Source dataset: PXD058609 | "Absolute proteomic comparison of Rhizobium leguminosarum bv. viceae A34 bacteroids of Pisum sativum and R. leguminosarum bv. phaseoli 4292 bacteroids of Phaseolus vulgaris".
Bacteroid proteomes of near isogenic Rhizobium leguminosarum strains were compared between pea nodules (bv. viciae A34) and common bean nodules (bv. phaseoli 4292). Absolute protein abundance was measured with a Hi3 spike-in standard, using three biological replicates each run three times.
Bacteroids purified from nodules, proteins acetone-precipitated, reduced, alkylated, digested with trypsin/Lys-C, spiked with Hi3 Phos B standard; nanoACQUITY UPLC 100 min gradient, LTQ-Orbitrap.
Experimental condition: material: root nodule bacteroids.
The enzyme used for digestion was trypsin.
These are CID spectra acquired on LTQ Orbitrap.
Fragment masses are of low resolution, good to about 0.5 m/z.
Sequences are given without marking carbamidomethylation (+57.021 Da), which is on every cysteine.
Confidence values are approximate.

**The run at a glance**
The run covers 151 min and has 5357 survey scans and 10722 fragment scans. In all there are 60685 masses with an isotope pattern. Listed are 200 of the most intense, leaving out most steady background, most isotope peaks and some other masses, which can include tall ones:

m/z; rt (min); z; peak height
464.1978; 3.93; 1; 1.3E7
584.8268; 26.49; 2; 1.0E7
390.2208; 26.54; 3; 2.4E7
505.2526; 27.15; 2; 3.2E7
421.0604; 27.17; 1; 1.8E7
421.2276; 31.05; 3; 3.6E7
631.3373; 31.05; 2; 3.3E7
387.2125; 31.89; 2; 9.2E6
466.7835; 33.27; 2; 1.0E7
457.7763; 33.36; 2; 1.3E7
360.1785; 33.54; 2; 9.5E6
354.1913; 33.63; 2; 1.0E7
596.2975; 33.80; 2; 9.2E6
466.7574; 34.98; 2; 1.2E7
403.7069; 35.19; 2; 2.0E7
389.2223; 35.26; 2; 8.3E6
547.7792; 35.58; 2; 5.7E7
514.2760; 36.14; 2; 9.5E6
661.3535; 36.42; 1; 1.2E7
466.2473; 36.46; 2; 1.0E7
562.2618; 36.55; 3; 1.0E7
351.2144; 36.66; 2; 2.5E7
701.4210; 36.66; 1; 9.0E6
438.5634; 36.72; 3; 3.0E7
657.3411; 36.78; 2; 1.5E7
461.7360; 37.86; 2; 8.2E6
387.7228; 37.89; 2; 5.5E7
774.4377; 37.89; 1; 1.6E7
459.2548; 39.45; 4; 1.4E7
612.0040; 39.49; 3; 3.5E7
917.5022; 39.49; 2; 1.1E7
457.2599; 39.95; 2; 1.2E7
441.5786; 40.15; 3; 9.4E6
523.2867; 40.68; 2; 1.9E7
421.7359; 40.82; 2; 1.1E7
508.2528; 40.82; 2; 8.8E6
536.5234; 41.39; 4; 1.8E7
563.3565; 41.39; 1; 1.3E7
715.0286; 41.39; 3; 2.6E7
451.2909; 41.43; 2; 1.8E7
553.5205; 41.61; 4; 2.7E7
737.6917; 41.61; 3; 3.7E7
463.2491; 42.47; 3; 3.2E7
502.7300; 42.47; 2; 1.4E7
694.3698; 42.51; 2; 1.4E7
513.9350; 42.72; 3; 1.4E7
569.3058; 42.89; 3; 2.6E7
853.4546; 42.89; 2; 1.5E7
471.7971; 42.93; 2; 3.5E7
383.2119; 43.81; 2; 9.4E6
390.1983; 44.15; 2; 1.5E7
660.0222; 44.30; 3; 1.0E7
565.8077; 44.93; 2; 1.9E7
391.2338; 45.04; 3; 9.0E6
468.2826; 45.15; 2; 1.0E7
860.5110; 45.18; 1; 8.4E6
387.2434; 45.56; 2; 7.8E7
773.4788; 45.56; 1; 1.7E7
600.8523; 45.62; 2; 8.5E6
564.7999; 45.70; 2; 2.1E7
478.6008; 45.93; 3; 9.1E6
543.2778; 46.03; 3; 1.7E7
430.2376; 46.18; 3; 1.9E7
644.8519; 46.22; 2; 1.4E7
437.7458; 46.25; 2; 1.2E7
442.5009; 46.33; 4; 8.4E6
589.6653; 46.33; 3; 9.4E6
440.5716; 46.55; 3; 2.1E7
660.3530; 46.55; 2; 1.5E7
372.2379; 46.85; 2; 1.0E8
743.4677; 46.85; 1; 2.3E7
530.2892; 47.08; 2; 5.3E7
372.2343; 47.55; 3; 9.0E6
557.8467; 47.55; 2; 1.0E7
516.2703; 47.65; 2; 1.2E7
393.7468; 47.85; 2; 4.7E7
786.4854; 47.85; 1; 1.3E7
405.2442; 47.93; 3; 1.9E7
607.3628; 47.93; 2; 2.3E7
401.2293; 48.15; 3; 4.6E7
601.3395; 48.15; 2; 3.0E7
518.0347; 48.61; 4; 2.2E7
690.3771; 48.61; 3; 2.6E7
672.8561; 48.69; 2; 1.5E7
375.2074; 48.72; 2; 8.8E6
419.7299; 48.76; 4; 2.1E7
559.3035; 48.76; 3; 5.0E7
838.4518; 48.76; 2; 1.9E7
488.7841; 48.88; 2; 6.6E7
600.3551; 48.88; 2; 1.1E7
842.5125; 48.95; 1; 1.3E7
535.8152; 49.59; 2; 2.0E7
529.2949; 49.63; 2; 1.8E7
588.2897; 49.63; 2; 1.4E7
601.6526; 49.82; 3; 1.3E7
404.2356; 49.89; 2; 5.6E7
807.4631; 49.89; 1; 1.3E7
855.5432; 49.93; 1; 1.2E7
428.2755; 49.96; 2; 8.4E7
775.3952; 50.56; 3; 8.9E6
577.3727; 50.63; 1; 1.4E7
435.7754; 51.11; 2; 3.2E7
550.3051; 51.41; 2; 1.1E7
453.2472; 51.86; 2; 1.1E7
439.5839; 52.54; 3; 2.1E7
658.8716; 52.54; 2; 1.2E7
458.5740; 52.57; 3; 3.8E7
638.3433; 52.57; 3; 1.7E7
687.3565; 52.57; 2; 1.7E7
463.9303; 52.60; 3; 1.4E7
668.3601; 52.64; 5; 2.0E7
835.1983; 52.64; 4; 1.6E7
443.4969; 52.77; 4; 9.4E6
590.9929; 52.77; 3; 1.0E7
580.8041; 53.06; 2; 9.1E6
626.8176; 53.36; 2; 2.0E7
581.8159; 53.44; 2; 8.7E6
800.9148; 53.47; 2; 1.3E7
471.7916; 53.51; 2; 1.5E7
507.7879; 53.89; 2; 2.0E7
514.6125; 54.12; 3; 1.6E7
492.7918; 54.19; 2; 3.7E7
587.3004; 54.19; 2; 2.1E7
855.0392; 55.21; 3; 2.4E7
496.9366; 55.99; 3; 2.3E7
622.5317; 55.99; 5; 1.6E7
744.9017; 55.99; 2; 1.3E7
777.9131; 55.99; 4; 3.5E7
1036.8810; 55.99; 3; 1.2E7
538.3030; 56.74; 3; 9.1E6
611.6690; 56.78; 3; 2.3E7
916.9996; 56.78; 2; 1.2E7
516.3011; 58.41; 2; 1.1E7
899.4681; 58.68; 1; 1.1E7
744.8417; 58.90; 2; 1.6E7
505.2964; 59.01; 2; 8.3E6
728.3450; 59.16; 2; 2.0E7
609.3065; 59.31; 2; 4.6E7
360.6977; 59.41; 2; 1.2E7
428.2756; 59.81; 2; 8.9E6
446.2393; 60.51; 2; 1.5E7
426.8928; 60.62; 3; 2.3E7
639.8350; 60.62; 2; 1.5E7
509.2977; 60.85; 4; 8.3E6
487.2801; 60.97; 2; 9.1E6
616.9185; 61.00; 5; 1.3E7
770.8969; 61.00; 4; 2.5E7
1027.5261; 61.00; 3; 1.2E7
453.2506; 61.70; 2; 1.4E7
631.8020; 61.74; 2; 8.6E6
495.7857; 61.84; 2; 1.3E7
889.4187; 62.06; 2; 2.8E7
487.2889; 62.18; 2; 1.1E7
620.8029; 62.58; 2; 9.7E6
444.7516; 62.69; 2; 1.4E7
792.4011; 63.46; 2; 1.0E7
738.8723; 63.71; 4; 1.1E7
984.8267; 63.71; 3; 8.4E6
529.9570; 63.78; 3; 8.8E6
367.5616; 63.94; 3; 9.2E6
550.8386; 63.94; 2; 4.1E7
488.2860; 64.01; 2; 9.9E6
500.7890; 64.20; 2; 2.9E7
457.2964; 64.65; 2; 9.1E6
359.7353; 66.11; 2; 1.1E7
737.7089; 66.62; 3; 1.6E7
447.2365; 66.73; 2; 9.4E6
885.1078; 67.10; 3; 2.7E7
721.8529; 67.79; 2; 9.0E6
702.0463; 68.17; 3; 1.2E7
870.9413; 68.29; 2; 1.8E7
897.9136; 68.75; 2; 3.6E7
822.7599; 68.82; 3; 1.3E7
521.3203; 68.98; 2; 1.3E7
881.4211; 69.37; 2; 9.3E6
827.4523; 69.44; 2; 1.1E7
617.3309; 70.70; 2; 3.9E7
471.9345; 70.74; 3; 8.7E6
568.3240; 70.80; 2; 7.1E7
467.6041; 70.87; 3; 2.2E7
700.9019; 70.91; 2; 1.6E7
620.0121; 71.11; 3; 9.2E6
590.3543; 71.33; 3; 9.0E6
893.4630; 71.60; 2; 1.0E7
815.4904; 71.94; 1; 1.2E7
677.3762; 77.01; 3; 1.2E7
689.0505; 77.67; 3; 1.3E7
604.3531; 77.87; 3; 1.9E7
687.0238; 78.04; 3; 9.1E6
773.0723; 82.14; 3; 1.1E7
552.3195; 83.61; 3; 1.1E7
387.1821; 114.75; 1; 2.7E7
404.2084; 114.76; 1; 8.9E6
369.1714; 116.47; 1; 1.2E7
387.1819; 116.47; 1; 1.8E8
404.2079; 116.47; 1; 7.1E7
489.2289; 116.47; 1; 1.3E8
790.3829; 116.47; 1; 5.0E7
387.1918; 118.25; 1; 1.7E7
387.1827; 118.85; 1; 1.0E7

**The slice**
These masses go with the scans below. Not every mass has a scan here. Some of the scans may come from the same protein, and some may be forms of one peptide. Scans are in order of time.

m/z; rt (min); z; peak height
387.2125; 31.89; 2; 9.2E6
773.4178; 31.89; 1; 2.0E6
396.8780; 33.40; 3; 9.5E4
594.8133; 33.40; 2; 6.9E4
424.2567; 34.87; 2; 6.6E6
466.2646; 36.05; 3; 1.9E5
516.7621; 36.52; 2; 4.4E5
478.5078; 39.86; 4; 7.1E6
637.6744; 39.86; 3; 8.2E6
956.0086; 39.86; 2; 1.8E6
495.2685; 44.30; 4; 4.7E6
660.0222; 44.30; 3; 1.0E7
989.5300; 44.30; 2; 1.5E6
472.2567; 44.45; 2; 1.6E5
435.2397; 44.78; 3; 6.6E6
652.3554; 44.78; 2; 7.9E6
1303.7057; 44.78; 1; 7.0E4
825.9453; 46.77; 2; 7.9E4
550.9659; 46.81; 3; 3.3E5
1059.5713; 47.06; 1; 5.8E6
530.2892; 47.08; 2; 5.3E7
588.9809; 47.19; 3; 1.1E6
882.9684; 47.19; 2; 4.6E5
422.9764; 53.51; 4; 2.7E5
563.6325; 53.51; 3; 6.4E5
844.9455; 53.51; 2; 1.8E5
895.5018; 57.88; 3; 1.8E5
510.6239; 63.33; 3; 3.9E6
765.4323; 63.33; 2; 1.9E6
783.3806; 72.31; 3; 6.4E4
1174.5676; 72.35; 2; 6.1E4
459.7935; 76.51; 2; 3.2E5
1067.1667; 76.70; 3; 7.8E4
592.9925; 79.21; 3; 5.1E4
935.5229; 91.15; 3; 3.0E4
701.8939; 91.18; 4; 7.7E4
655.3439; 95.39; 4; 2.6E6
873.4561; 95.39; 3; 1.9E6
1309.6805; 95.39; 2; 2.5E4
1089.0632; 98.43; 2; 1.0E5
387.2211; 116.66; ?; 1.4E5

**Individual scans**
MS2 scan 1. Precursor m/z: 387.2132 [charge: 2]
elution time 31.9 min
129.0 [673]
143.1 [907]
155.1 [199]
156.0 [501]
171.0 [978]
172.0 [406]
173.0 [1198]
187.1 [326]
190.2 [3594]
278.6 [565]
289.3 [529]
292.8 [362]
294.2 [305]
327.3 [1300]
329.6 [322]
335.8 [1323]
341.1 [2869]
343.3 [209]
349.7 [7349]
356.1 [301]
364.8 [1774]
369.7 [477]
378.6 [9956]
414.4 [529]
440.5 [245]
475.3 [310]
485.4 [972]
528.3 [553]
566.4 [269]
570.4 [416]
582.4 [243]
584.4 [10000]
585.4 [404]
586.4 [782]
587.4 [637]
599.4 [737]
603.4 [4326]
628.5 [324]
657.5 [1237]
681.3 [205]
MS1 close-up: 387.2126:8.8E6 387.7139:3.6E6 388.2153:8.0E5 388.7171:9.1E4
Sequences that fit:
* GLKDAVNG (almost certain)
Fragment annotation:
  190.2 y(2)
  289.3 y(3)
  475.3 y(5)
  603.4 y(6)
  171.0 b(2)
  414.4 b(4)
  485.4 b(5)
  584.4 b(6)
  173.0 y(2)-NH3
  343.3 y(4)-NH3
  586.4 y(6)-NH3
  566.4 b(6)-H2O
  681.3 b(7)-NH3
  143.1 a(2)
  349.7 b(7) 2+ or y(7)-H2O 2+
  378.6 precursor-H2O 2+

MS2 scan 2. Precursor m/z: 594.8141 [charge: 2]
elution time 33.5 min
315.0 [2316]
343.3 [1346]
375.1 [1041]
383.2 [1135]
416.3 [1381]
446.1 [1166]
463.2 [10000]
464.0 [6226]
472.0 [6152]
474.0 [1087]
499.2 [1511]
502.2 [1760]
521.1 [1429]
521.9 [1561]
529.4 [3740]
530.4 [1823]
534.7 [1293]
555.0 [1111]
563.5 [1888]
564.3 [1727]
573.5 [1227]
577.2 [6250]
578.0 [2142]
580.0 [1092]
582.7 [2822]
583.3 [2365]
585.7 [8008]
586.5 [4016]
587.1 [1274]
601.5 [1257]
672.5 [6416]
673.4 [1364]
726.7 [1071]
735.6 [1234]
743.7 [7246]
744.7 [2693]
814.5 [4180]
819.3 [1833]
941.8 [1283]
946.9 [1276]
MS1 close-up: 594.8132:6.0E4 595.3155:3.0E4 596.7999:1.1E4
Sequences that fit:
* MDQAAAANLKR (almost certain)
Fragment annotation:
  416.3 y(3)
  530.4 y(4)
  601.5 y(5)
  672.5 y(6)
  743.7 y(7)
  814.5 y(8)
  472.0 y(9) 2+
  529.4 y(10) 2+
  375.1 b(3)
  499.2 b(5)-H2O
  585.7 precursor-H2O 2+
  673.4 y(6) isotope
  744.7 y(7) isotope

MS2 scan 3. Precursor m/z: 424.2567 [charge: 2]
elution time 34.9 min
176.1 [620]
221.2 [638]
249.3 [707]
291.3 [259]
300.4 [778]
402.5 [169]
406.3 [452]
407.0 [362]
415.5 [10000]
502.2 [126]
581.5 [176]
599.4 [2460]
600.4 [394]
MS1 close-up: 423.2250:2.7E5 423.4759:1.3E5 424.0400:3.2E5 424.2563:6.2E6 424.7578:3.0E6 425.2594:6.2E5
Sequences that fit:
* FTPGKGLK (about even)
Fragment annotation:
  599.4 y(6)
  249.3 b(2)
  221.2 a(2)
  415.5 precursor-H2O 2+
  600.4 y(6) isotope

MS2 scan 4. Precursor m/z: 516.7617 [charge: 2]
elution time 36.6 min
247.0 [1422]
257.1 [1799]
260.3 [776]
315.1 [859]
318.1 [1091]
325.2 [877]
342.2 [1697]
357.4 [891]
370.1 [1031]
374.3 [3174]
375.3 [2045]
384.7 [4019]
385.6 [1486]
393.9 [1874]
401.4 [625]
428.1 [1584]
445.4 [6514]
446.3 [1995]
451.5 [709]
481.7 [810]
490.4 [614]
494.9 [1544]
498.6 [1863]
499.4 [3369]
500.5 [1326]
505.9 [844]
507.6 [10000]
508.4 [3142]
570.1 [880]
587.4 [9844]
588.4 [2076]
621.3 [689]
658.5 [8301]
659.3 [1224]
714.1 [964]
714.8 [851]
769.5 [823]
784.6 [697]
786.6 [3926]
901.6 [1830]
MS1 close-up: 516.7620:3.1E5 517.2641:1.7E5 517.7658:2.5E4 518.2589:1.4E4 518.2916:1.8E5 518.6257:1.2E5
Compared with scan 2, this peptide measures about 156.10 Da lighter. Shifted by that mass: that scan's y(3) to 260.3 (y(2) here), y(4) to 374.3 (y(3) here), y(5) to 445.4 (y(4) here), y(7) to 587.4 (y(6) here), y(8) to 658.5 (y(7) here).
Sequences that fit:
* MDQAAAANLK (almost certain)
Fragment annotation:
  260.3 y(2)
  374.3 y(3)
  445.4 y(4)
  587.4 y(6)
  658.5 y(7)
  786.6 y(8)
  393.9 y(8) 2+
  901.6 y(9)
  451.5 y(9) 2+
  446.3 b(4)
  769.5 y(8)-NH3
  357.4 y(3)-NH3 or b(3)-H2O
  499.4 b(5)-H2O or y(5)-NH3
  507.6 precursor-H2O 2+

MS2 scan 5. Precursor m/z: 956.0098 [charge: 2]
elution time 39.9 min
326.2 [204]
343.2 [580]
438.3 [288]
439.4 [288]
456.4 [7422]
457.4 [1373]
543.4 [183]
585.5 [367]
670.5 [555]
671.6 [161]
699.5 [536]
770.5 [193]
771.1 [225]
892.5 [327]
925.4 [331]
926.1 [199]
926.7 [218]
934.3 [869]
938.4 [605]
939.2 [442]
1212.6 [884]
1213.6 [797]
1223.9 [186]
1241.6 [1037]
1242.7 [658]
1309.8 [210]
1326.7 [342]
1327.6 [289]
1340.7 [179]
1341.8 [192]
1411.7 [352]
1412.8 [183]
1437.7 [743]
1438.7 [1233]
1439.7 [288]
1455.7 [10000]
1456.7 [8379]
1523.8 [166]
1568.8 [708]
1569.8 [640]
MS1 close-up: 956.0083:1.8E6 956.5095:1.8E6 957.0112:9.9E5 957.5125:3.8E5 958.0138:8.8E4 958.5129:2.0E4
Sequences that fit:
* AATKGRNPSTGAEVDIPAR (highly likely)
Fragment annotation:
  343.2 y(3)
  456.4 y(4)
  670.5 y(6)
  1212.6 y(12)
  1326.7 y(13)
  585.5 b(6)
  699.5 b(7)
  1241.6 b(13)
  1340.7 b(14)
  1455.7 b(15)
  1568.8 b(16)
  326.2 y(3)-NH3
  438.3 y(4)-H2O
  1309.8 y(13)-NH3
  1437.7 b(15)-H2O
  1438.7 b(15)-NH3
  457.4 y(4) isotope
  1213.6 y(12) isotope
  1242.7 b(13) isotope
  1327.6 y(13) isotope
  1439.7 b(15)-NH3 isotope
  1456.7 b(15) isotope
  1569.8 b(16) isotope

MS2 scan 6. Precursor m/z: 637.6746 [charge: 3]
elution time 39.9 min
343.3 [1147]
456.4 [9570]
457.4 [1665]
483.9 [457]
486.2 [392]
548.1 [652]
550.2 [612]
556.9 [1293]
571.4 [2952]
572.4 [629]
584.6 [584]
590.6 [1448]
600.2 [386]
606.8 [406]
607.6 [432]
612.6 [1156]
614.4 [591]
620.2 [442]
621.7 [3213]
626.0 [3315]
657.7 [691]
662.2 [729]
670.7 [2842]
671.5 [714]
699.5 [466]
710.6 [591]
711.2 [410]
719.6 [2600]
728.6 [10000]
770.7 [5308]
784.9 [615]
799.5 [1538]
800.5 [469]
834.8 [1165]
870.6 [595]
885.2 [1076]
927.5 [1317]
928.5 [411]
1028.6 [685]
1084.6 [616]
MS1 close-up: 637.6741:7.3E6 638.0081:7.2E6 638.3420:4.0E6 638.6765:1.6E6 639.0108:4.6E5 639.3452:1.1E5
The same neutral mass as scan 5, in a different charge state and at about the same time. Shared peaks include that scan's b(7), y(3) and y(4).
Sequences that fit:
* AATKGRNPSTGAEVDIPAR (almost certain)
Fragment annotation:
  343.3 y(3)
  456.4 y(4)
  571.4 y(5)
  799.5 y(7)
  870.6 y(8)
  927.5 y(9)
  1028.6 y(10)
  606.8 y(12) 2+
  770.7 y(15) 2+
  834.8 y(16) 2+
  885.2 y(17) 2+
  590.6 y(17) 3+
  699.5 b(7)
  621.7 b(13) 2+
  728.6 b(15) 2+
  784.9 b(16) 2+
  483.9 b(10)-H2O 2+
  612.6 b(13)-H2O 2+
  719.6 b(15)-H2O 2+
  556.9 b(12) 2+ or y(16) 3+
  670.7 b(14) 2+ or y(6)
  457.4 y(4) isotope
  572.4 y(5) isotope
  800.5 y(7) isotope
  928.5 y(9) isotope

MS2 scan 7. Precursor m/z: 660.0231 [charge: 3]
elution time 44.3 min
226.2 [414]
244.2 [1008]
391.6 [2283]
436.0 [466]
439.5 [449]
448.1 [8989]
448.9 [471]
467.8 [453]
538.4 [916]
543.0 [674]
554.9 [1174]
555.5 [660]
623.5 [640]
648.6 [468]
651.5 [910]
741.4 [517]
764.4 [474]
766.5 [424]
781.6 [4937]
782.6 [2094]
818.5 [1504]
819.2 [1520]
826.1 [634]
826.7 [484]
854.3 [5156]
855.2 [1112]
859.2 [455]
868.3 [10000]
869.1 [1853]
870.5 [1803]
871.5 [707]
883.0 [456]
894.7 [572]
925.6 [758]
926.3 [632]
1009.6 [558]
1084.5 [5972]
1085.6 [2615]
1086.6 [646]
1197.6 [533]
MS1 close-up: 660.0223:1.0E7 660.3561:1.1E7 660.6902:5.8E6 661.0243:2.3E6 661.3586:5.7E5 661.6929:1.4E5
Sequences that fit:
* GRNPSTGAEVDIPARNVPK (almost certain)
Fragment annotation:
  244.2 y(2)
  781.6 y(7)
  391.6 y(7) 2+
  894.7 y(8)
  448.1 y(8) 2+
  1009.6 y(9)
  554.9 y(10) 2+
  826.1 y(16) 2+
  883.0 y(17) 2+
  741.4 b(8)
  870.5 b(9)
  436.0 b(9) 2+
  1084.5 b(11)
  543.0 b(11) 2+
  1197.6 b(12)
  818.5 b(16) 2+
  868.3 b(17) 2+
  226.2 y(2)-H2O
  764.4 y(7)-NH3
  782.6 y(7) isotope
  871.5 b(9) isotope
  1085.6 b(11) isotope

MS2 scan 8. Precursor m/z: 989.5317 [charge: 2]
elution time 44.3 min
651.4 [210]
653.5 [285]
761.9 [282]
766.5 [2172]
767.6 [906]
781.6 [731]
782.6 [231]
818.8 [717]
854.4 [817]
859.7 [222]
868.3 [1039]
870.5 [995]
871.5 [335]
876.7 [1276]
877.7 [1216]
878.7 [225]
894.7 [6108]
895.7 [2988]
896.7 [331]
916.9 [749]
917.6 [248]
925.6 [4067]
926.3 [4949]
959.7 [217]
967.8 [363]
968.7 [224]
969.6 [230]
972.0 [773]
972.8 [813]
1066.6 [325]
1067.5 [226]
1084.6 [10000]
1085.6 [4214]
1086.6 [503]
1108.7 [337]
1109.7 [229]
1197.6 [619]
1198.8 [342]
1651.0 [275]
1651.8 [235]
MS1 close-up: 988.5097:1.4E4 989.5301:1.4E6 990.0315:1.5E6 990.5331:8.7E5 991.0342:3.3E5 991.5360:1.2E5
Same neutral mass as scan 7, at another charge and at about the same time. Shared peaks include scan 7's b(9), b(11), b(12), b(17) 2+, y(7) and y(8).
Sequences that fit:
* GRNPSTGAEVDIPARNVPK (almost certain)
Fragment annotation:
  781.6 y(7)
  894.7 y(8)
  1108.7 y(10)
  1651.0 y(16)
  870.5 b(9)
  969.6 b(10)
  1084.6 b(11)
  1197.6 b(12)
  868.3 b(17) 2+
  876.7 y(8)-H2O
  653.5 b(7)-NH3
  1066.6 b(11)-H2O
  782.6 y(7) isotope
  871.5 b(9) isotope
  895.7 y(8) isotope
  1085.6 b(11) isotope
  1109.7 y(10) isotope
  1198.8 b(12) isotope
  1651.8 y(16) isotope

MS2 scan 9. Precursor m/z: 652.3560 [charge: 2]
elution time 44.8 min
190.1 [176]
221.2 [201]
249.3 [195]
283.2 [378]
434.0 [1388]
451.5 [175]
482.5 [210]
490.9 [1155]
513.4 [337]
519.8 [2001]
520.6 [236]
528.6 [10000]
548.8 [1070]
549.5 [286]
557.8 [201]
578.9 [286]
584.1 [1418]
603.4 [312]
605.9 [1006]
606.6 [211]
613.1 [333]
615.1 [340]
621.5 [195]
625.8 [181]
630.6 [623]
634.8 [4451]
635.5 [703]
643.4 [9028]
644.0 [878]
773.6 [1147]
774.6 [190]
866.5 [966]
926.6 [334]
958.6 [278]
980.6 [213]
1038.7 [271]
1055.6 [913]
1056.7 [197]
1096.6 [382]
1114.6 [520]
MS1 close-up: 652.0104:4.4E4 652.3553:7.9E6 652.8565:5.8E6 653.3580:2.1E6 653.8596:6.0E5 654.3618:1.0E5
Against scan 1, this peptide measures about 530.29 Da heavier. The peaks in common include that scan's y(2) and y(6). Moved by the same mass: scan 1's b(6) to 1114.6 (b(11) here).
Sequences that fit:
* FTPGKGLKDAVNG (almost certain)
Fragment annotation:
  190.1 y(2)
  603.4 y(6)
  773.6 y(8)
  958.6 y(10)
  1055.6 y(11)
  528.6 y(11) 2+
  578.9 y(12) 2+
  249.3 b(2)
  1114.6 b(11)
  615.1 b(12) 2+
  1038.7 y(11)-NH3
  513.4 b(5)-H2O
  926.6 b(9)-H2O
  1096.6 b(11)-H2O
  605.9 b(12)-H2O 2+
  221.2 a(2)
  643.4 precursor-H2O 2+
  774.6 y(8) isotope
  1056.7 y(11) isotope

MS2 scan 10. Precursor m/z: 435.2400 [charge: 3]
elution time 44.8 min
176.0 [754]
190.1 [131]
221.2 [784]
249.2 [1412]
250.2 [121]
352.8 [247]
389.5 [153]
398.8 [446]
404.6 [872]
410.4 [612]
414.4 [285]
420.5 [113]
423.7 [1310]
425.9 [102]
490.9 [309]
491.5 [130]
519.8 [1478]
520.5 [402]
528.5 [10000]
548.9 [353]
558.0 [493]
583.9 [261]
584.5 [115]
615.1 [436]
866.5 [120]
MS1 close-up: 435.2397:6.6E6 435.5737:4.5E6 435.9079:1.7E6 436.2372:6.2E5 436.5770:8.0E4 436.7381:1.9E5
Same neutral mass as scan 9, in a different charge state and at about the same time. Shared peaks include scan 9's b(2), b(12) 2+, y(2) and y(11) 2+.
Sequences that fit:
* FTPGKGLKDAVNG (highly likely)
Fragment annotation:
  190.1 y(2)
  528.5 y(11) 2+
  352.8 y(11) 3+
  249.2 b(2)
  558.0 b(11) 2+
  615.1 b(12) 2+
  410.4 b(12) 3+
  548.9 b(11)-H2O 2+
  221.2 a(2)
  404.6 b(12)-H2O 3+ or b(12)-NH3 3+

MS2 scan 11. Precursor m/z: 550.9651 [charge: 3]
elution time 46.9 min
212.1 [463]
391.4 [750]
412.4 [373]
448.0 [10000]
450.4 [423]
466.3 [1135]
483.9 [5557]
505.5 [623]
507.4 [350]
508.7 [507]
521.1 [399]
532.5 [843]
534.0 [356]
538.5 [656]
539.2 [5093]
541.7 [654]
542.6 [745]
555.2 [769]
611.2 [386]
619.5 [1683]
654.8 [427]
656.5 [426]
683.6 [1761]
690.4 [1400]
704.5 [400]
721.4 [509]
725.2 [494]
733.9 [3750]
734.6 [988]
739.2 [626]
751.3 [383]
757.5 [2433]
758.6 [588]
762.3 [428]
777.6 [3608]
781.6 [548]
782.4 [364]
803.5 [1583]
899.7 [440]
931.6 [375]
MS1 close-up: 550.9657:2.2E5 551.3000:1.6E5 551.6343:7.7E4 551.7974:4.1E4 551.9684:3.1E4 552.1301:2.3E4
Compared with scan 7, this peptide measures about 327.17 Da lighter. Recurring here: scan 7's y(7), y(7) 2+ and y(8) 2+. Moved by the same mass, divided by the ion's charge: scan 7's b(11) to 757.5 (b(8) here), b(17) 2+ to 704.5 (b(14) 2+ here).
Sequences that fit:
* PSTGAEVDIPARNVPK (almost certain)
Fragment annotation:
  781.6 y(7)
  391.4 y(7) 2+
  448.0 y(8) 2+
  505.5 y(9) 2+
  619.5 y(11) 2+
  683.6 y(13) 2+
  733.9 y(14) 2+
  777.6 y(15) 2+
  757.5 b(8)
  704.5 b(14) 2+
  483.9 b(10) 2+ or y(14)-H2O 3+
  758.6 b(8) isotope

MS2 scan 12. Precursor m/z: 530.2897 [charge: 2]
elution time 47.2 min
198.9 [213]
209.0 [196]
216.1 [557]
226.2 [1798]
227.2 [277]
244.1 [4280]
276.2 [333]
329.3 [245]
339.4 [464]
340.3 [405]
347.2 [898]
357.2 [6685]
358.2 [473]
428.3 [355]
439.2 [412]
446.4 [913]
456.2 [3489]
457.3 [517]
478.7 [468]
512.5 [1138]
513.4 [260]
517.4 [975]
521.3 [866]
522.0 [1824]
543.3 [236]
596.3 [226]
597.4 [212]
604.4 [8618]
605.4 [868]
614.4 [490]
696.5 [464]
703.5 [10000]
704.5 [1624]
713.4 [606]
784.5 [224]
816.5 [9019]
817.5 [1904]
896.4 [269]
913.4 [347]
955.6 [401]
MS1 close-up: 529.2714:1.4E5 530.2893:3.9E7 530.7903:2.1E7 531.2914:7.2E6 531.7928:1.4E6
Sequences that fit:
* NELVSAVAEK (almost certain)
Fragment annotation:
  276.2 y(2)
  347.2 y(3)
  446.4 y(4)
  517.4 y(5)
  604.4 y(6)
  703.5 y(7)
  816.5 y(8)
  244.1 b(2)
  357.2 b(3)
  456.2 b(4)
  543.3 b(5)
  614.4 b(6)
  713.4 b(7)
  784.5 b(8)
  913.4 b(9)
  226.2 b(2)-H2O
  339.4 b(3)-H2O
  439.2 b(4)-NH3
  596.3 b(6)-H2O
  696.5 b(7)-NH3
  896.4 b(9)-NH3
  216.1 a(2)
  521.3 precursor-H2O 2+
  358.2 b(3) isotope
  457.3 b(4) isotope
  605.4 y(6) isotope
  704.5 y(7) isotope
  817.5 y(8) isotope

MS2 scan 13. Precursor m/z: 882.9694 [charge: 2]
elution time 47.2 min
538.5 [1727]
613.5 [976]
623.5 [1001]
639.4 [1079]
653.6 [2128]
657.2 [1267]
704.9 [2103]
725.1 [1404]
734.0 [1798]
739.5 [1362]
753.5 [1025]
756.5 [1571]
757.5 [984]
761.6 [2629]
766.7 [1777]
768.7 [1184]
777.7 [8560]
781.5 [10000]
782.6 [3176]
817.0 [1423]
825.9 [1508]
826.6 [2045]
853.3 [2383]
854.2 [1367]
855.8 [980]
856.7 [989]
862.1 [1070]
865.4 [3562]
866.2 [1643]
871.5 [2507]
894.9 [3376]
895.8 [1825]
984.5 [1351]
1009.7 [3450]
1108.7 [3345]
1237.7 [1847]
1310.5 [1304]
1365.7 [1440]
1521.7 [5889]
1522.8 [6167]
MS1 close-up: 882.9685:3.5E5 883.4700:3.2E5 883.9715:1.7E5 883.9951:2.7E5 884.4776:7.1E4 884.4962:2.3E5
Against scan 11, this peptide measures about 114.05 Da heavier. Shared peaks include scan 11's y(7), y(14) 2+ and y(15) 2+. Shifted by that mass, divided by the ion's charge: that scan's b(8) to 871.5 (b(9) here), b(14) 2+ to 761.6 (b(15) 2+ here).
Sequences that fit:
* NPSTGAEVDIPARNVPK (almost certain)
Fragment annotation:
  613.5 y(5)
  781.5 y(7)
  894.9 y(8)
  1009.7 y(9)
  1108.7 y(10)
  1237.7 y(11)
  1365.7 y(13)
  734.0 y(14) 2+
  777.7 y(15) 2+
  825.9 y(16) 2+
  657.2 b(7)
  756.5 b(8)
  871.5 b(9)
  984.5 b(10)
  1521.7 b(15)
  761.6 b(15) 2+
  725.1 y(14)-H2O 2+
  768.7 y(15)-H2O 2+
  639.4 b(7)-H2O
  853.3 b(9)-H2O
  757.5 b(8) isotope
  782.6 y(7) isotope
  854.2 b(9)-H2O isotope
  895.8 y(8) isotope
  1522.8 b(15) isotope

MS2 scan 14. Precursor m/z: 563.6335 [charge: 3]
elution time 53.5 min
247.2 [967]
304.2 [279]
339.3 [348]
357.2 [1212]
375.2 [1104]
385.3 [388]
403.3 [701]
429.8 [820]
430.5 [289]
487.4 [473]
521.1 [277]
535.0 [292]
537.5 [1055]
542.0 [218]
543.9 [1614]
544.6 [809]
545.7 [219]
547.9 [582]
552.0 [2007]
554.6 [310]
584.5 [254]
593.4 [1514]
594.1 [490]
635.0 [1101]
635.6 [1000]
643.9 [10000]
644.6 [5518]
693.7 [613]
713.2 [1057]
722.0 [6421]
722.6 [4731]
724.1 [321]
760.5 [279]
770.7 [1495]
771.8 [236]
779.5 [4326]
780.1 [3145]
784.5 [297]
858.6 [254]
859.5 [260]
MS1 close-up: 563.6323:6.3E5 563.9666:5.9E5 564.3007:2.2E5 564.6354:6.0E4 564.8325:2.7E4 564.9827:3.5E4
Sequences that fit:
* MDGVTVIDHPLVQHK (almost certain)
Fragment annotation:
  858.6 y(7)
  487.4 y(8) 2+
  543.9 y(9) 2+
  593.4 y(10) 2+
  643.9 y(11) 2+
  693.7 y(12) 2+
  722.0 y(13) 2+
  779.5 y(14) 2+
  247.2 b(2)
  304.2 b(3)
  403.3 b(4)
  635.0 y(11)-H2O 2+
  713.2 y(13)-H2O 2+
  770.7 y(14)-H2O 2+
  385.3 b(4)-H2O
  375.2 a(4)
  429.8 y(7) 2+ or y(11) 3+

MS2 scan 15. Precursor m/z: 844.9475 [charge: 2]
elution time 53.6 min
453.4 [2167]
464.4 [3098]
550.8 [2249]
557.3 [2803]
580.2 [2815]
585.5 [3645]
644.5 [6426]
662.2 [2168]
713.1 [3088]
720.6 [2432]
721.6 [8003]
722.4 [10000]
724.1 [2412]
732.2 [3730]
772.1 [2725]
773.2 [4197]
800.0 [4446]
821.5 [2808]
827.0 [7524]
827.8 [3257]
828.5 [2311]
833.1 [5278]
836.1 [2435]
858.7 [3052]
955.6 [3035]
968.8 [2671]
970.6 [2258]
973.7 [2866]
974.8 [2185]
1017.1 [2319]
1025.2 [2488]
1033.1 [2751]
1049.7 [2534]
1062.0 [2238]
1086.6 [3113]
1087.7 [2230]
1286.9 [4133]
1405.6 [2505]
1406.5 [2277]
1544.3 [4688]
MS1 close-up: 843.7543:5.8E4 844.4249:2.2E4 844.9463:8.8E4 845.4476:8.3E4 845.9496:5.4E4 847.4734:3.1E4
Sequences that fit:
* MDGVTVIDHPLVQHK (almost certain)
Fragment annotation:
  721.6 y(6)
  858.7 y(7)
  973.7 y(8)
  1086.6 y(9)
  1286.9 y(11)
  772.1 b(14) 2+
  585.5 b(6)-H2O
  836.1 precursor-H2O 2+
  974.8 y(8) isotope
  1087.7 y(9) isotope

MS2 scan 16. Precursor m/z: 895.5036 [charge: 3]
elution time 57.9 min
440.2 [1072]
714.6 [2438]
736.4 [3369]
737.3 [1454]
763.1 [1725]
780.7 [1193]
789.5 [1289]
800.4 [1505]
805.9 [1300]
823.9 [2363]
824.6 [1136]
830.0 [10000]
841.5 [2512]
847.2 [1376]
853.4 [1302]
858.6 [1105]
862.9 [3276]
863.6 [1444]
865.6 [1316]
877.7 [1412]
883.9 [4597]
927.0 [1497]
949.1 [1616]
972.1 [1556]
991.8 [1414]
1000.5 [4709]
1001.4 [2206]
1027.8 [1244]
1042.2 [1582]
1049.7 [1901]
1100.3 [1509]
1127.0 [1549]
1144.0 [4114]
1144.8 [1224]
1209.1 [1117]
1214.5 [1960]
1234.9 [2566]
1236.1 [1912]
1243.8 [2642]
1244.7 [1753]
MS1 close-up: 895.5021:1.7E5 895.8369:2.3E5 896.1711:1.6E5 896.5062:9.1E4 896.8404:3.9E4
Sequences that fit:
* EQIASVTGVISEQQRLICQGKVLK (less likely)
Fragment annotation:
  800.4 y(13) 2+
  927.0 b(17) 2+
  1214.5 y(22) 2+ or b(12)

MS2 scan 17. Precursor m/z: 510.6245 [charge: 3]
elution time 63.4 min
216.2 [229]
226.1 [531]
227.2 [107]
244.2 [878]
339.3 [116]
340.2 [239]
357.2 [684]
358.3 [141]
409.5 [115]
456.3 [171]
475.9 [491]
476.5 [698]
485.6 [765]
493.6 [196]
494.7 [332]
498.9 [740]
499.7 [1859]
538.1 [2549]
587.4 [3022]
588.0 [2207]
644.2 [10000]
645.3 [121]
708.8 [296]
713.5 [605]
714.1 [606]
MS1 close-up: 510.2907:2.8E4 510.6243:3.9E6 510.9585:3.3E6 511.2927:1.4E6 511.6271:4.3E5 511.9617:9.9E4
Against scan 12, this peptide measures about 470.29 Da heavier. The peaks in common include that scan's b(2), b(3), b(4) and b(7).
Sequences that fit:
* NELVSAVAEKAGLTK (highly likely)
Fragment annotation:
  494.7 y(10) 2+
  538.1 y(11) 2+
  587.4 y(12) 2+
  644.2 y(13) 2+
  708.8 y(14) 2+
  244.2 b(2)
  357.2 b(3)
  456.3 b(4)
  713.5 b(7)
  226.1 b(2)-H2O
  340.2 b(3)-NH3
  216.2 a(2)
  358.3 b(3) isotope

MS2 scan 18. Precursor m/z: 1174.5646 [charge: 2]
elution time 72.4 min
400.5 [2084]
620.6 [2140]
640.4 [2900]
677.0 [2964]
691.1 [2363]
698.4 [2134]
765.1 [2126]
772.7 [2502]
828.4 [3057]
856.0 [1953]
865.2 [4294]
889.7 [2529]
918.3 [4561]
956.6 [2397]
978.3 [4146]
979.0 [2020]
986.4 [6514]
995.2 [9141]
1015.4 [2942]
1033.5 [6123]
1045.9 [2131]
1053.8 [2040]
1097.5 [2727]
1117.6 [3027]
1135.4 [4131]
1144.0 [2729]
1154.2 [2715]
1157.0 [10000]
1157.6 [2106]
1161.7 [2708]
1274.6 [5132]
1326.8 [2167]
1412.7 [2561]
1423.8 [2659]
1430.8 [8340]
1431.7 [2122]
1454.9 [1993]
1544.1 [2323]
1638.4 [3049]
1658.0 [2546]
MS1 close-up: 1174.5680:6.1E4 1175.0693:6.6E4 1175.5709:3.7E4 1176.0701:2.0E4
Sequences that fit:
* (-17.03)-QFTPGGSSSNQLKDLNAAMEAAK (highly likely)
Fragment annotation:
  620.6 y(6)
  691.1 y(7)
  1033.5 y(10)
  1161.7 y(11)
  1274.6 y(12)
  889.7 y(17) 2+
  995.2 y(20) 2+
  1045.9 y(21) 2+
  1430.8 b(14)
  772.7 b(15) 2+
  1658.0 b(16)
  865.2 b(17) 2+
  1015.4 y(10)-H2O
  640.4 b(7)-H2O
  1412.7 b(14)-H2O
  918.3 y(9) or y(18) 2+
  1431.7 b(14) isotope

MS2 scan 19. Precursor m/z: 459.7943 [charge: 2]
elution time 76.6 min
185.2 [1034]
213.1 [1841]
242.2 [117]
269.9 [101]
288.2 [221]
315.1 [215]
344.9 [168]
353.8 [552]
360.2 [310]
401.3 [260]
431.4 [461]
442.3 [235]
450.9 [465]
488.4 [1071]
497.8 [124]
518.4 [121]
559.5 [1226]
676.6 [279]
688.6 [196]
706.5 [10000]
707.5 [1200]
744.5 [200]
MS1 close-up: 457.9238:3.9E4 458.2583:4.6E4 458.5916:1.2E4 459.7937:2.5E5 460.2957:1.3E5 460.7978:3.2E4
Sequences that fit:
* LVFASILR (almost certain)
Fragment annotation:
  288.2 y(2)
  401.3 y(3)
  488.4 y(4)
  559.5 y(5)
  706.5 y(6)
  353.8 y(6) 2+
  213.1 b(2)
  360.2 b(3)
  431.4 b(4)
  518.4 b(5)
  744.5 b(7)
  185.2 a(2)
  450.9 precursor-H2O 2+
  707.5 y(6) isotope

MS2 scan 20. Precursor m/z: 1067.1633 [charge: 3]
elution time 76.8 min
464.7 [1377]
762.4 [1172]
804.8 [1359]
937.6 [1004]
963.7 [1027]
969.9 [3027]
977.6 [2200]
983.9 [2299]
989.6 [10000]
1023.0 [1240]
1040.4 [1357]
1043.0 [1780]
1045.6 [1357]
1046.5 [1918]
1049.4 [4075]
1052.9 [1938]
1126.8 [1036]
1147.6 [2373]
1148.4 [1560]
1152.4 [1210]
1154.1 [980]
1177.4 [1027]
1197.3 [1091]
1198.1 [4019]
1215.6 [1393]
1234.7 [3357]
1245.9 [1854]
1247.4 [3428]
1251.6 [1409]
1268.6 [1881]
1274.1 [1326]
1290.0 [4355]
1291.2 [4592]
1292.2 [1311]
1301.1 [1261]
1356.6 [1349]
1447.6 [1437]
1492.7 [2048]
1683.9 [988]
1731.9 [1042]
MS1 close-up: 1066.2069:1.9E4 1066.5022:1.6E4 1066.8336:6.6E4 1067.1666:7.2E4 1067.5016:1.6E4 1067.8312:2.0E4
Sequences that fit:
* LTTTTTSVVDSVEVESHAVDNDYGNAWMR picked at isotope +2 (about even)
Fragment annotation:
  1046.5 y(18) 2+
  1147.6 y(20) 2+
  1197.3 y(21) 2+
  1290.0 y(23) 2+
  969.9 b(19)-H2O 2+

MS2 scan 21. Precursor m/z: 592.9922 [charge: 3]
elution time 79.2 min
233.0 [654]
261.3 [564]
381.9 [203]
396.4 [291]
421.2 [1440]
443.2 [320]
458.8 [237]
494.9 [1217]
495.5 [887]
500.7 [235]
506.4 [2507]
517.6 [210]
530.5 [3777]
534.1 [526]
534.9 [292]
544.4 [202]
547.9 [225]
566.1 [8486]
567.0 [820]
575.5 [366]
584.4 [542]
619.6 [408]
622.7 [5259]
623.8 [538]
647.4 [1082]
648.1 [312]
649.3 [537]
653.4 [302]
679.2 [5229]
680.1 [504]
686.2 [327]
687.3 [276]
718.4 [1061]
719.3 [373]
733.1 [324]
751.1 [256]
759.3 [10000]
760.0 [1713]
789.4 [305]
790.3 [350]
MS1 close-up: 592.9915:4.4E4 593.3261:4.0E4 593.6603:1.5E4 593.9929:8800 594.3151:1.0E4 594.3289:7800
Sequences that fit:
* FLCLLAAPEGIRNFR (almost certain)
Fragment annotation:
  494.9 y(8) 2+
  530.5 y(9) 2+
  566.1 y(10) 2+
  622.7 y(11) 2+
  679.2 y(12) 2+
  759.3 y(13) 2+
  506.4 y(13) 3+
  261.3 b(2)
  421.2 b(3)
  647.4 b(5)
  718.4 b(6)
  789.4 b(7)
  584.4 b(11)-H2O 2+
  719.3 b(6) isotope

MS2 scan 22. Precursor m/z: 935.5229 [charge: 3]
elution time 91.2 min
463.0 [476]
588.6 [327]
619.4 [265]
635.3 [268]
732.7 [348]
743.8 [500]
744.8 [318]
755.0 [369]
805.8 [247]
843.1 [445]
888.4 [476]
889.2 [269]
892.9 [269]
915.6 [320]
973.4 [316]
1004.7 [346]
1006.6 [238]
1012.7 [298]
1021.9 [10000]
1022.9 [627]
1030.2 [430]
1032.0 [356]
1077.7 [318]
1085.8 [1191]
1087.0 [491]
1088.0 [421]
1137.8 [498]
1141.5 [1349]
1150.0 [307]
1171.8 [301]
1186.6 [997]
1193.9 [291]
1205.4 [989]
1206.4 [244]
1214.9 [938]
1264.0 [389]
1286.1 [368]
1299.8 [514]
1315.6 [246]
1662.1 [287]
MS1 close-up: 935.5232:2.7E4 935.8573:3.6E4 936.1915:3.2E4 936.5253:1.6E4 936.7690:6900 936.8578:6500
Sequences that fit:
* MFVEQKPAVLPLFERFEPIVLSSK (highly likely)
Fragment annotation:
  588.6 y(10) 2+
  1662.1 y(14)
  1021.9 y(18) 2+
  1085.8 y(19) 2+
  1150.0 y(20) 2+
  1264.0 y(22) 2+
  635.3 b(5)
  1186.6 b(20) 2+
  1286.1 b(22) 2+
  1141.5 y(20)-NH3 2+
  1205.4 y(21)-H2O 2+

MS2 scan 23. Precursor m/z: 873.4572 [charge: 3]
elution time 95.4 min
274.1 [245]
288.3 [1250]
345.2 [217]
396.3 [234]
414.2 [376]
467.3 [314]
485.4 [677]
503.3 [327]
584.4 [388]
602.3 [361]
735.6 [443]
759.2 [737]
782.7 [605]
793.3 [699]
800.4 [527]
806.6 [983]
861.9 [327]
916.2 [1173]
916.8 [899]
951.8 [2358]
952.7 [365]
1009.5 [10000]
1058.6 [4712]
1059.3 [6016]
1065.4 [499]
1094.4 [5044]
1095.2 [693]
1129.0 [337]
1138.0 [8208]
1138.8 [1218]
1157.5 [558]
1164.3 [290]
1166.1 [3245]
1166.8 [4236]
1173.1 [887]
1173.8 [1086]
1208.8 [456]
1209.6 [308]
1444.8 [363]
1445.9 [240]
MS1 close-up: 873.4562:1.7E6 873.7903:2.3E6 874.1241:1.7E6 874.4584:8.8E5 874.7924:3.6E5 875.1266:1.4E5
Sequences that fit:
* SDAASAVDAVFDVVQAELKNKGDIR (highly likely)
Fragment annotation:
  288.3 y(2)
  735.6 y(13) 2+
  793.3 y(14) 2+
  916.2 y(16) 2+
  951.8 y(17) 2+
  1009.5 y(18) 2+
  1058.6 y(19) 2+
  1094.4 y(20) 2+
  1138.0 y(21) 2+
  1173.1 y(22) 2+
  782.7 y(22) 3+
  1208.8 y(23) 2+
  806.6 y(23) 3+
  274.1 b(3)
  345.2 b(4)
  503.3 b(6)
  602.3 b(7)
  1166.1 b(23) 2+
  1164.3 y(22)-H2O 2+
  414.2 b(5)-H2O
  584.4 b(7)-H2O

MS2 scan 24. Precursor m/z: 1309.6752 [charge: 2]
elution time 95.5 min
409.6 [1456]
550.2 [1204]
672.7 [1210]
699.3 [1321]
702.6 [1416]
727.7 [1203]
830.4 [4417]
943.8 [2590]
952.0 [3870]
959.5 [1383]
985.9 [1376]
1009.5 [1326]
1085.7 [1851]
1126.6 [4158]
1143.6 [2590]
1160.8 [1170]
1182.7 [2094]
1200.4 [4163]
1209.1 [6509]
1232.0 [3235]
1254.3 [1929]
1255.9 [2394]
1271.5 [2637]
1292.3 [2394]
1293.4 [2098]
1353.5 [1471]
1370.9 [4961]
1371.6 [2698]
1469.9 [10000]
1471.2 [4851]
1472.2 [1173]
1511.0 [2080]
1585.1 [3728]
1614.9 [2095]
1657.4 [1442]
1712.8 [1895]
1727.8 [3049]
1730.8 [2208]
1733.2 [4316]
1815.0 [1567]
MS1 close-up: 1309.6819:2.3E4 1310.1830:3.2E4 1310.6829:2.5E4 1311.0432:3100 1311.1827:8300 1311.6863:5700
Sequences that fit:
* SDAASAVDAVFDVVQAELKNKGDIR (highly likely)
Fragment annotation:
  702.6 y(6)
  830.4 y(7)
  943.8 y(8)
  1143.6 y(10)
  1271.5 y(11)
  1370.9 y(12)
  1469.9 y(13)
  1585.1 y(14)
  1009.5 y(18) 2+
  1209.1 y(23) 2+
  1126.6 y(10)-NH3
  699.3 b(8)-H2O

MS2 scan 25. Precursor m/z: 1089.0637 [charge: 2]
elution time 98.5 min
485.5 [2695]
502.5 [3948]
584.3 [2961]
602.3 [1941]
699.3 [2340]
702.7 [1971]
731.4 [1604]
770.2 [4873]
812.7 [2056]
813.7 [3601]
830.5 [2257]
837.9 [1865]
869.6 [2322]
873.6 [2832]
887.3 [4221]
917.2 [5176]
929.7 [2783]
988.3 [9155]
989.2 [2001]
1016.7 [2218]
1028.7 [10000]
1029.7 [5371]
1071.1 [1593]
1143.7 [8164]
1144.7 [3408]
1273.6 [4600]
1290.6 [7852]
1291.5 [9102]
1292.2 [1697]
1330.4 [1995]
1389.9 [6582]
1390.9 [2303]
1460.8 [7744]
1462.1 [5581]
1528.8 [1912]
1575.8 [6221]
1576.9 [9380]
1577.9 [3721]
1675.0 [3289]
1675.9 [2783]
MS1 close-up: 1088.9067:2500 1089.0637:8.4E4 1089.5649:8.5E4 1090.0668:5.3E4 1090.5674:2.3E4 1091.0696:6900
Relative to scan 24, this peptide measures about 441.22 Da lighter. Shifted by that mass: scan 24's y(8) to 502.5 (y(4) here), y(10) to 702.7 (y(6) here), y(11) to 830.5 (y(7) here), y(12) to 929.7 (y(8) here), y(13) to 1028.7 (y(9) here).
Sequences that fit:
* SDAASAVDAVFDVVQAELKNK (almost certain)
Fragment annotation:
  502.5 y(4)
  702.7 y(6)
  830.5 y(7)
  929.7 y(8)
  1028.7 y(9)
  1143.7 y(10)
  1290.6 y(11)
  1389.9 y(12)
  1460.8 y(13)
  1575.8 y(14)
  1675.0 y(15)
  837.9 y(15) 2+
  873.6 y(16) 2+
  917.2 y(17) 2+
  988.3 y(19) 2+
  602.3 b(7)
  887.3 b(10)
  812.7 y(7)-H2O
  584.3 b(7)-H2O
  699.3 b(8)-H2O
  869.6 b(10)-H2O
  1016.7 b(11)-H2O
  1528.8 b(16)-H2O
  485.5 b(6)-H2O or y(4)-NH3
  1029.7 y(9) isotope
  1144.7 y(10) isotope
  1390.9 y(12) isotope

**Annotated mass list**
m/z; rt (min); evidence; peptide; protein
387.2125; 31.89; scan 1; GLKDAVNG; DNA-binding protein HRL53 (P02348)
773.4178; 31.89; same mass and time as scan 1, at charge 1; GLKDAVNG; DNA-binding protein HRL53 (P02348)
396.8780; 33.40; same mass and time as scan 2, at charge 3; MDQAAAANLKR; ABC transporter substrate-binding protein (A0A6P0DCA2)
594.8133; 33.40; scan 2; MDQAAAANLKR; ABC transporter substrate-binding protein (A0A6P0DCA2)
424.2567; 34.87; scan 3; FTPGKGLK (uncertain); DNA-binding protein HRL53 (P02348), if the peptide is right
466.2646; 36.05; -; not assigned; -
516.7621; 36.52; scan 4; MDQAAAANLK; ABC transporter substrate-binding protein (A0A6P0DCA2)
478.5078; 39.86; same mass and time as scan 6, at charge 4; AATKGRNPSTGAEVDIPAR; DNA-binding protein HRL53 (P02348)
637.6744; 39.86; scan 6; AATKGRNPSTGAEVDIPAR; DNA-binding protein HRL53 (P02348)
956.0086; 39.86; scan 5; AATKGRNPSTGAEVDIPAR; DNA-binding protein HRL53 (P02348)
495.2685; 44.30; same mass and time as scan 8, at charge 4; GRNPSTGAEVDIPARNVPK; DNA-binding protein HRL53 (P02348)
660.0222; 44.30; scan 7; GRNPSTGAEVDIPARNVPK; DNA-binding protein HRL53 (P02348)
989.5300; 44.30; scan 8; GRNPSTGAEVDIPARNVPK; DNA-binding protein HRL53 (P02348)
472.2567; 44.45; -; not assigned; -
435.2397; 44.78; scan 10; FTPGKGLKDAVNG; DNA-binding protein HRL53 (P02348)
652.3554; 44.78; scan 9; FTPGKGLKDAVNG; DNA-binding protein HRL53 (P02348)
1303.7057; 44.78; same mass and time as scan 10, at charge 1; FTPGKGLKDAVNG; DNA-binding protein HRL53 (P02348)
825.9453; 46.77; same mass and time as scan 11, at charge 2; PSTGAEVDIPARNVPK; DNA-binding protein HRL53 (P02348)
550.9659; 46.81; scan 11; PSTGAEVDIPARNVPK; DNA-binding protein HRL53 (P02348)
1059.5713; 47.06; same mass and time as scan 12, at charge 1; NELVSAVAEK; DNA-binding protein HRL53 (P02348)
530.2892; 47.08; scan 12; NELVSAVAEK; DNA-binding protein HRL53 (P02348)
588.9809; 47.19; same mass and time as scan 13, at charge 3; NPSTGAEVDIPARNVPK; DNA-binding protein HRL53 (P02348)
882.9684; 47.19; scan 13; NPSTGAEVDIPARNVPK; DNA-binding protein HRL53 (P02348)
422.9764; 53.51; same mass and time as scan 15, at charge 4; MDGVTVIDHPLVQHK; upp
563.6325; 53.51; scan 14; MDGVTVIDHPLVQHK; upp
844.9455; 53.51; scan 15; MDGVTVIDHPLVQHK; upp
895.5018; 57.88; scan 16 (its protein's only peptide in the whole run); EQIASVTGVISEQQRLICQGKVLK (only a guess); Ubiquitin-like domain-containing protein cip73 (A0A9D5AP01), if the peptide is right (rests on one peptide)
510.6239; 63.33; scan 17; NELVSAVAEKAGLTK; DNA-binding protein HRL53 (P02348)
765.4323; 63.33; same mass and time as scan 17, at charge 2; NELVSAVAEKAGLTK; DNA-binding protein HRL53 (P02348)
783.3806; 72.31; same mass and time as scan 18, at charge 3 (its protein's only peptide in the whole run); (-17.03)-QFTPGGSSSNQLKDLNAAMEAAK; NAD-binding protein (A0A444IJ87) (rests on one peptide)
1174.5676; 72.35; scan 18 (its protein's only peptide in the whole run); (-17.03)-QFTPGGSSSNQLKDLNAAMEAAK; NAD-binding protein (A0A444IJ87) (rests on one peptide)
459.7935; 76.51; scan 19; LVFASILR; upp
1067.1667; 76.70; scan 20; LTTTTTSVVDSVEVESHAVDNDYGNAWMR picked at isotope +2 (uncertain); ABC transporter substrate-binding protein (A0A6P0DCA2), if the peptide is right
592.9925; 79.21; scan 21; FLCLLAAPEGIRNFR; upp
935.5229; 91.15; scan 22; MFVEQKPAVLPLFERFEPIVLSSK; ABC transporter substrate-binding protein (A0A6P0DCA2)
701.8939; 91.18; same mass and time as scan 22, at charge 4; MFVEQKPAVLPLFERFEPIVLSSK; ABC transporter substrate-binding protein (A0A6P0DCA2)
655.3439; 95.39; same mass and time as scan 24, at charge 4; SDAASAVDAVFDVVQAELKNKGDIR; DNA-binding protein HRL53 (P02348)
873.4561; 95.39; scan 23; SDAASAVDAVFDVVQAELKNKGDIR; DNA-binding protein HRL53 (P02348)
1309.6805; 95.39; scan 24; SDAASAVDAVFDVVQAELKNKGDIR; DNA-binding protein HRL53 (P02348)
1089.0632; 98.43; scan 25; SDAASAVDAVFDVVQAELKNK; DNA-binding protein HRL53 (P02348)
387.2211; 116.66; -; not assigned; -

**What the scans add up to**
- Scans 1, 5, 6, 7, 8, 9, 10, 11, 12, 13, 17, 23, 24 and 25: 10 peptides of DNA-binding protein HRL53 (P02348). These scans cover residues 4-43 and 56-91 of its 91 residues. Scan 3 may belong here too.
- Scans 2, 4 and 22: 3 peptides of ABC transporter substrate-binding protein (GUK36_06255, A0A6P0DCA2). These scans cover residues 120-130 and 485-508 of its 531 residues. Scan 20 may belong here too.
- Scans 14, 15, 19 and 21: 3 peptides of Uracil phosphoribosyltransferase (upp, A0A4R0BXX5). These scans cover residues 1-15, 72-79 and 157-171 of its 209 residues.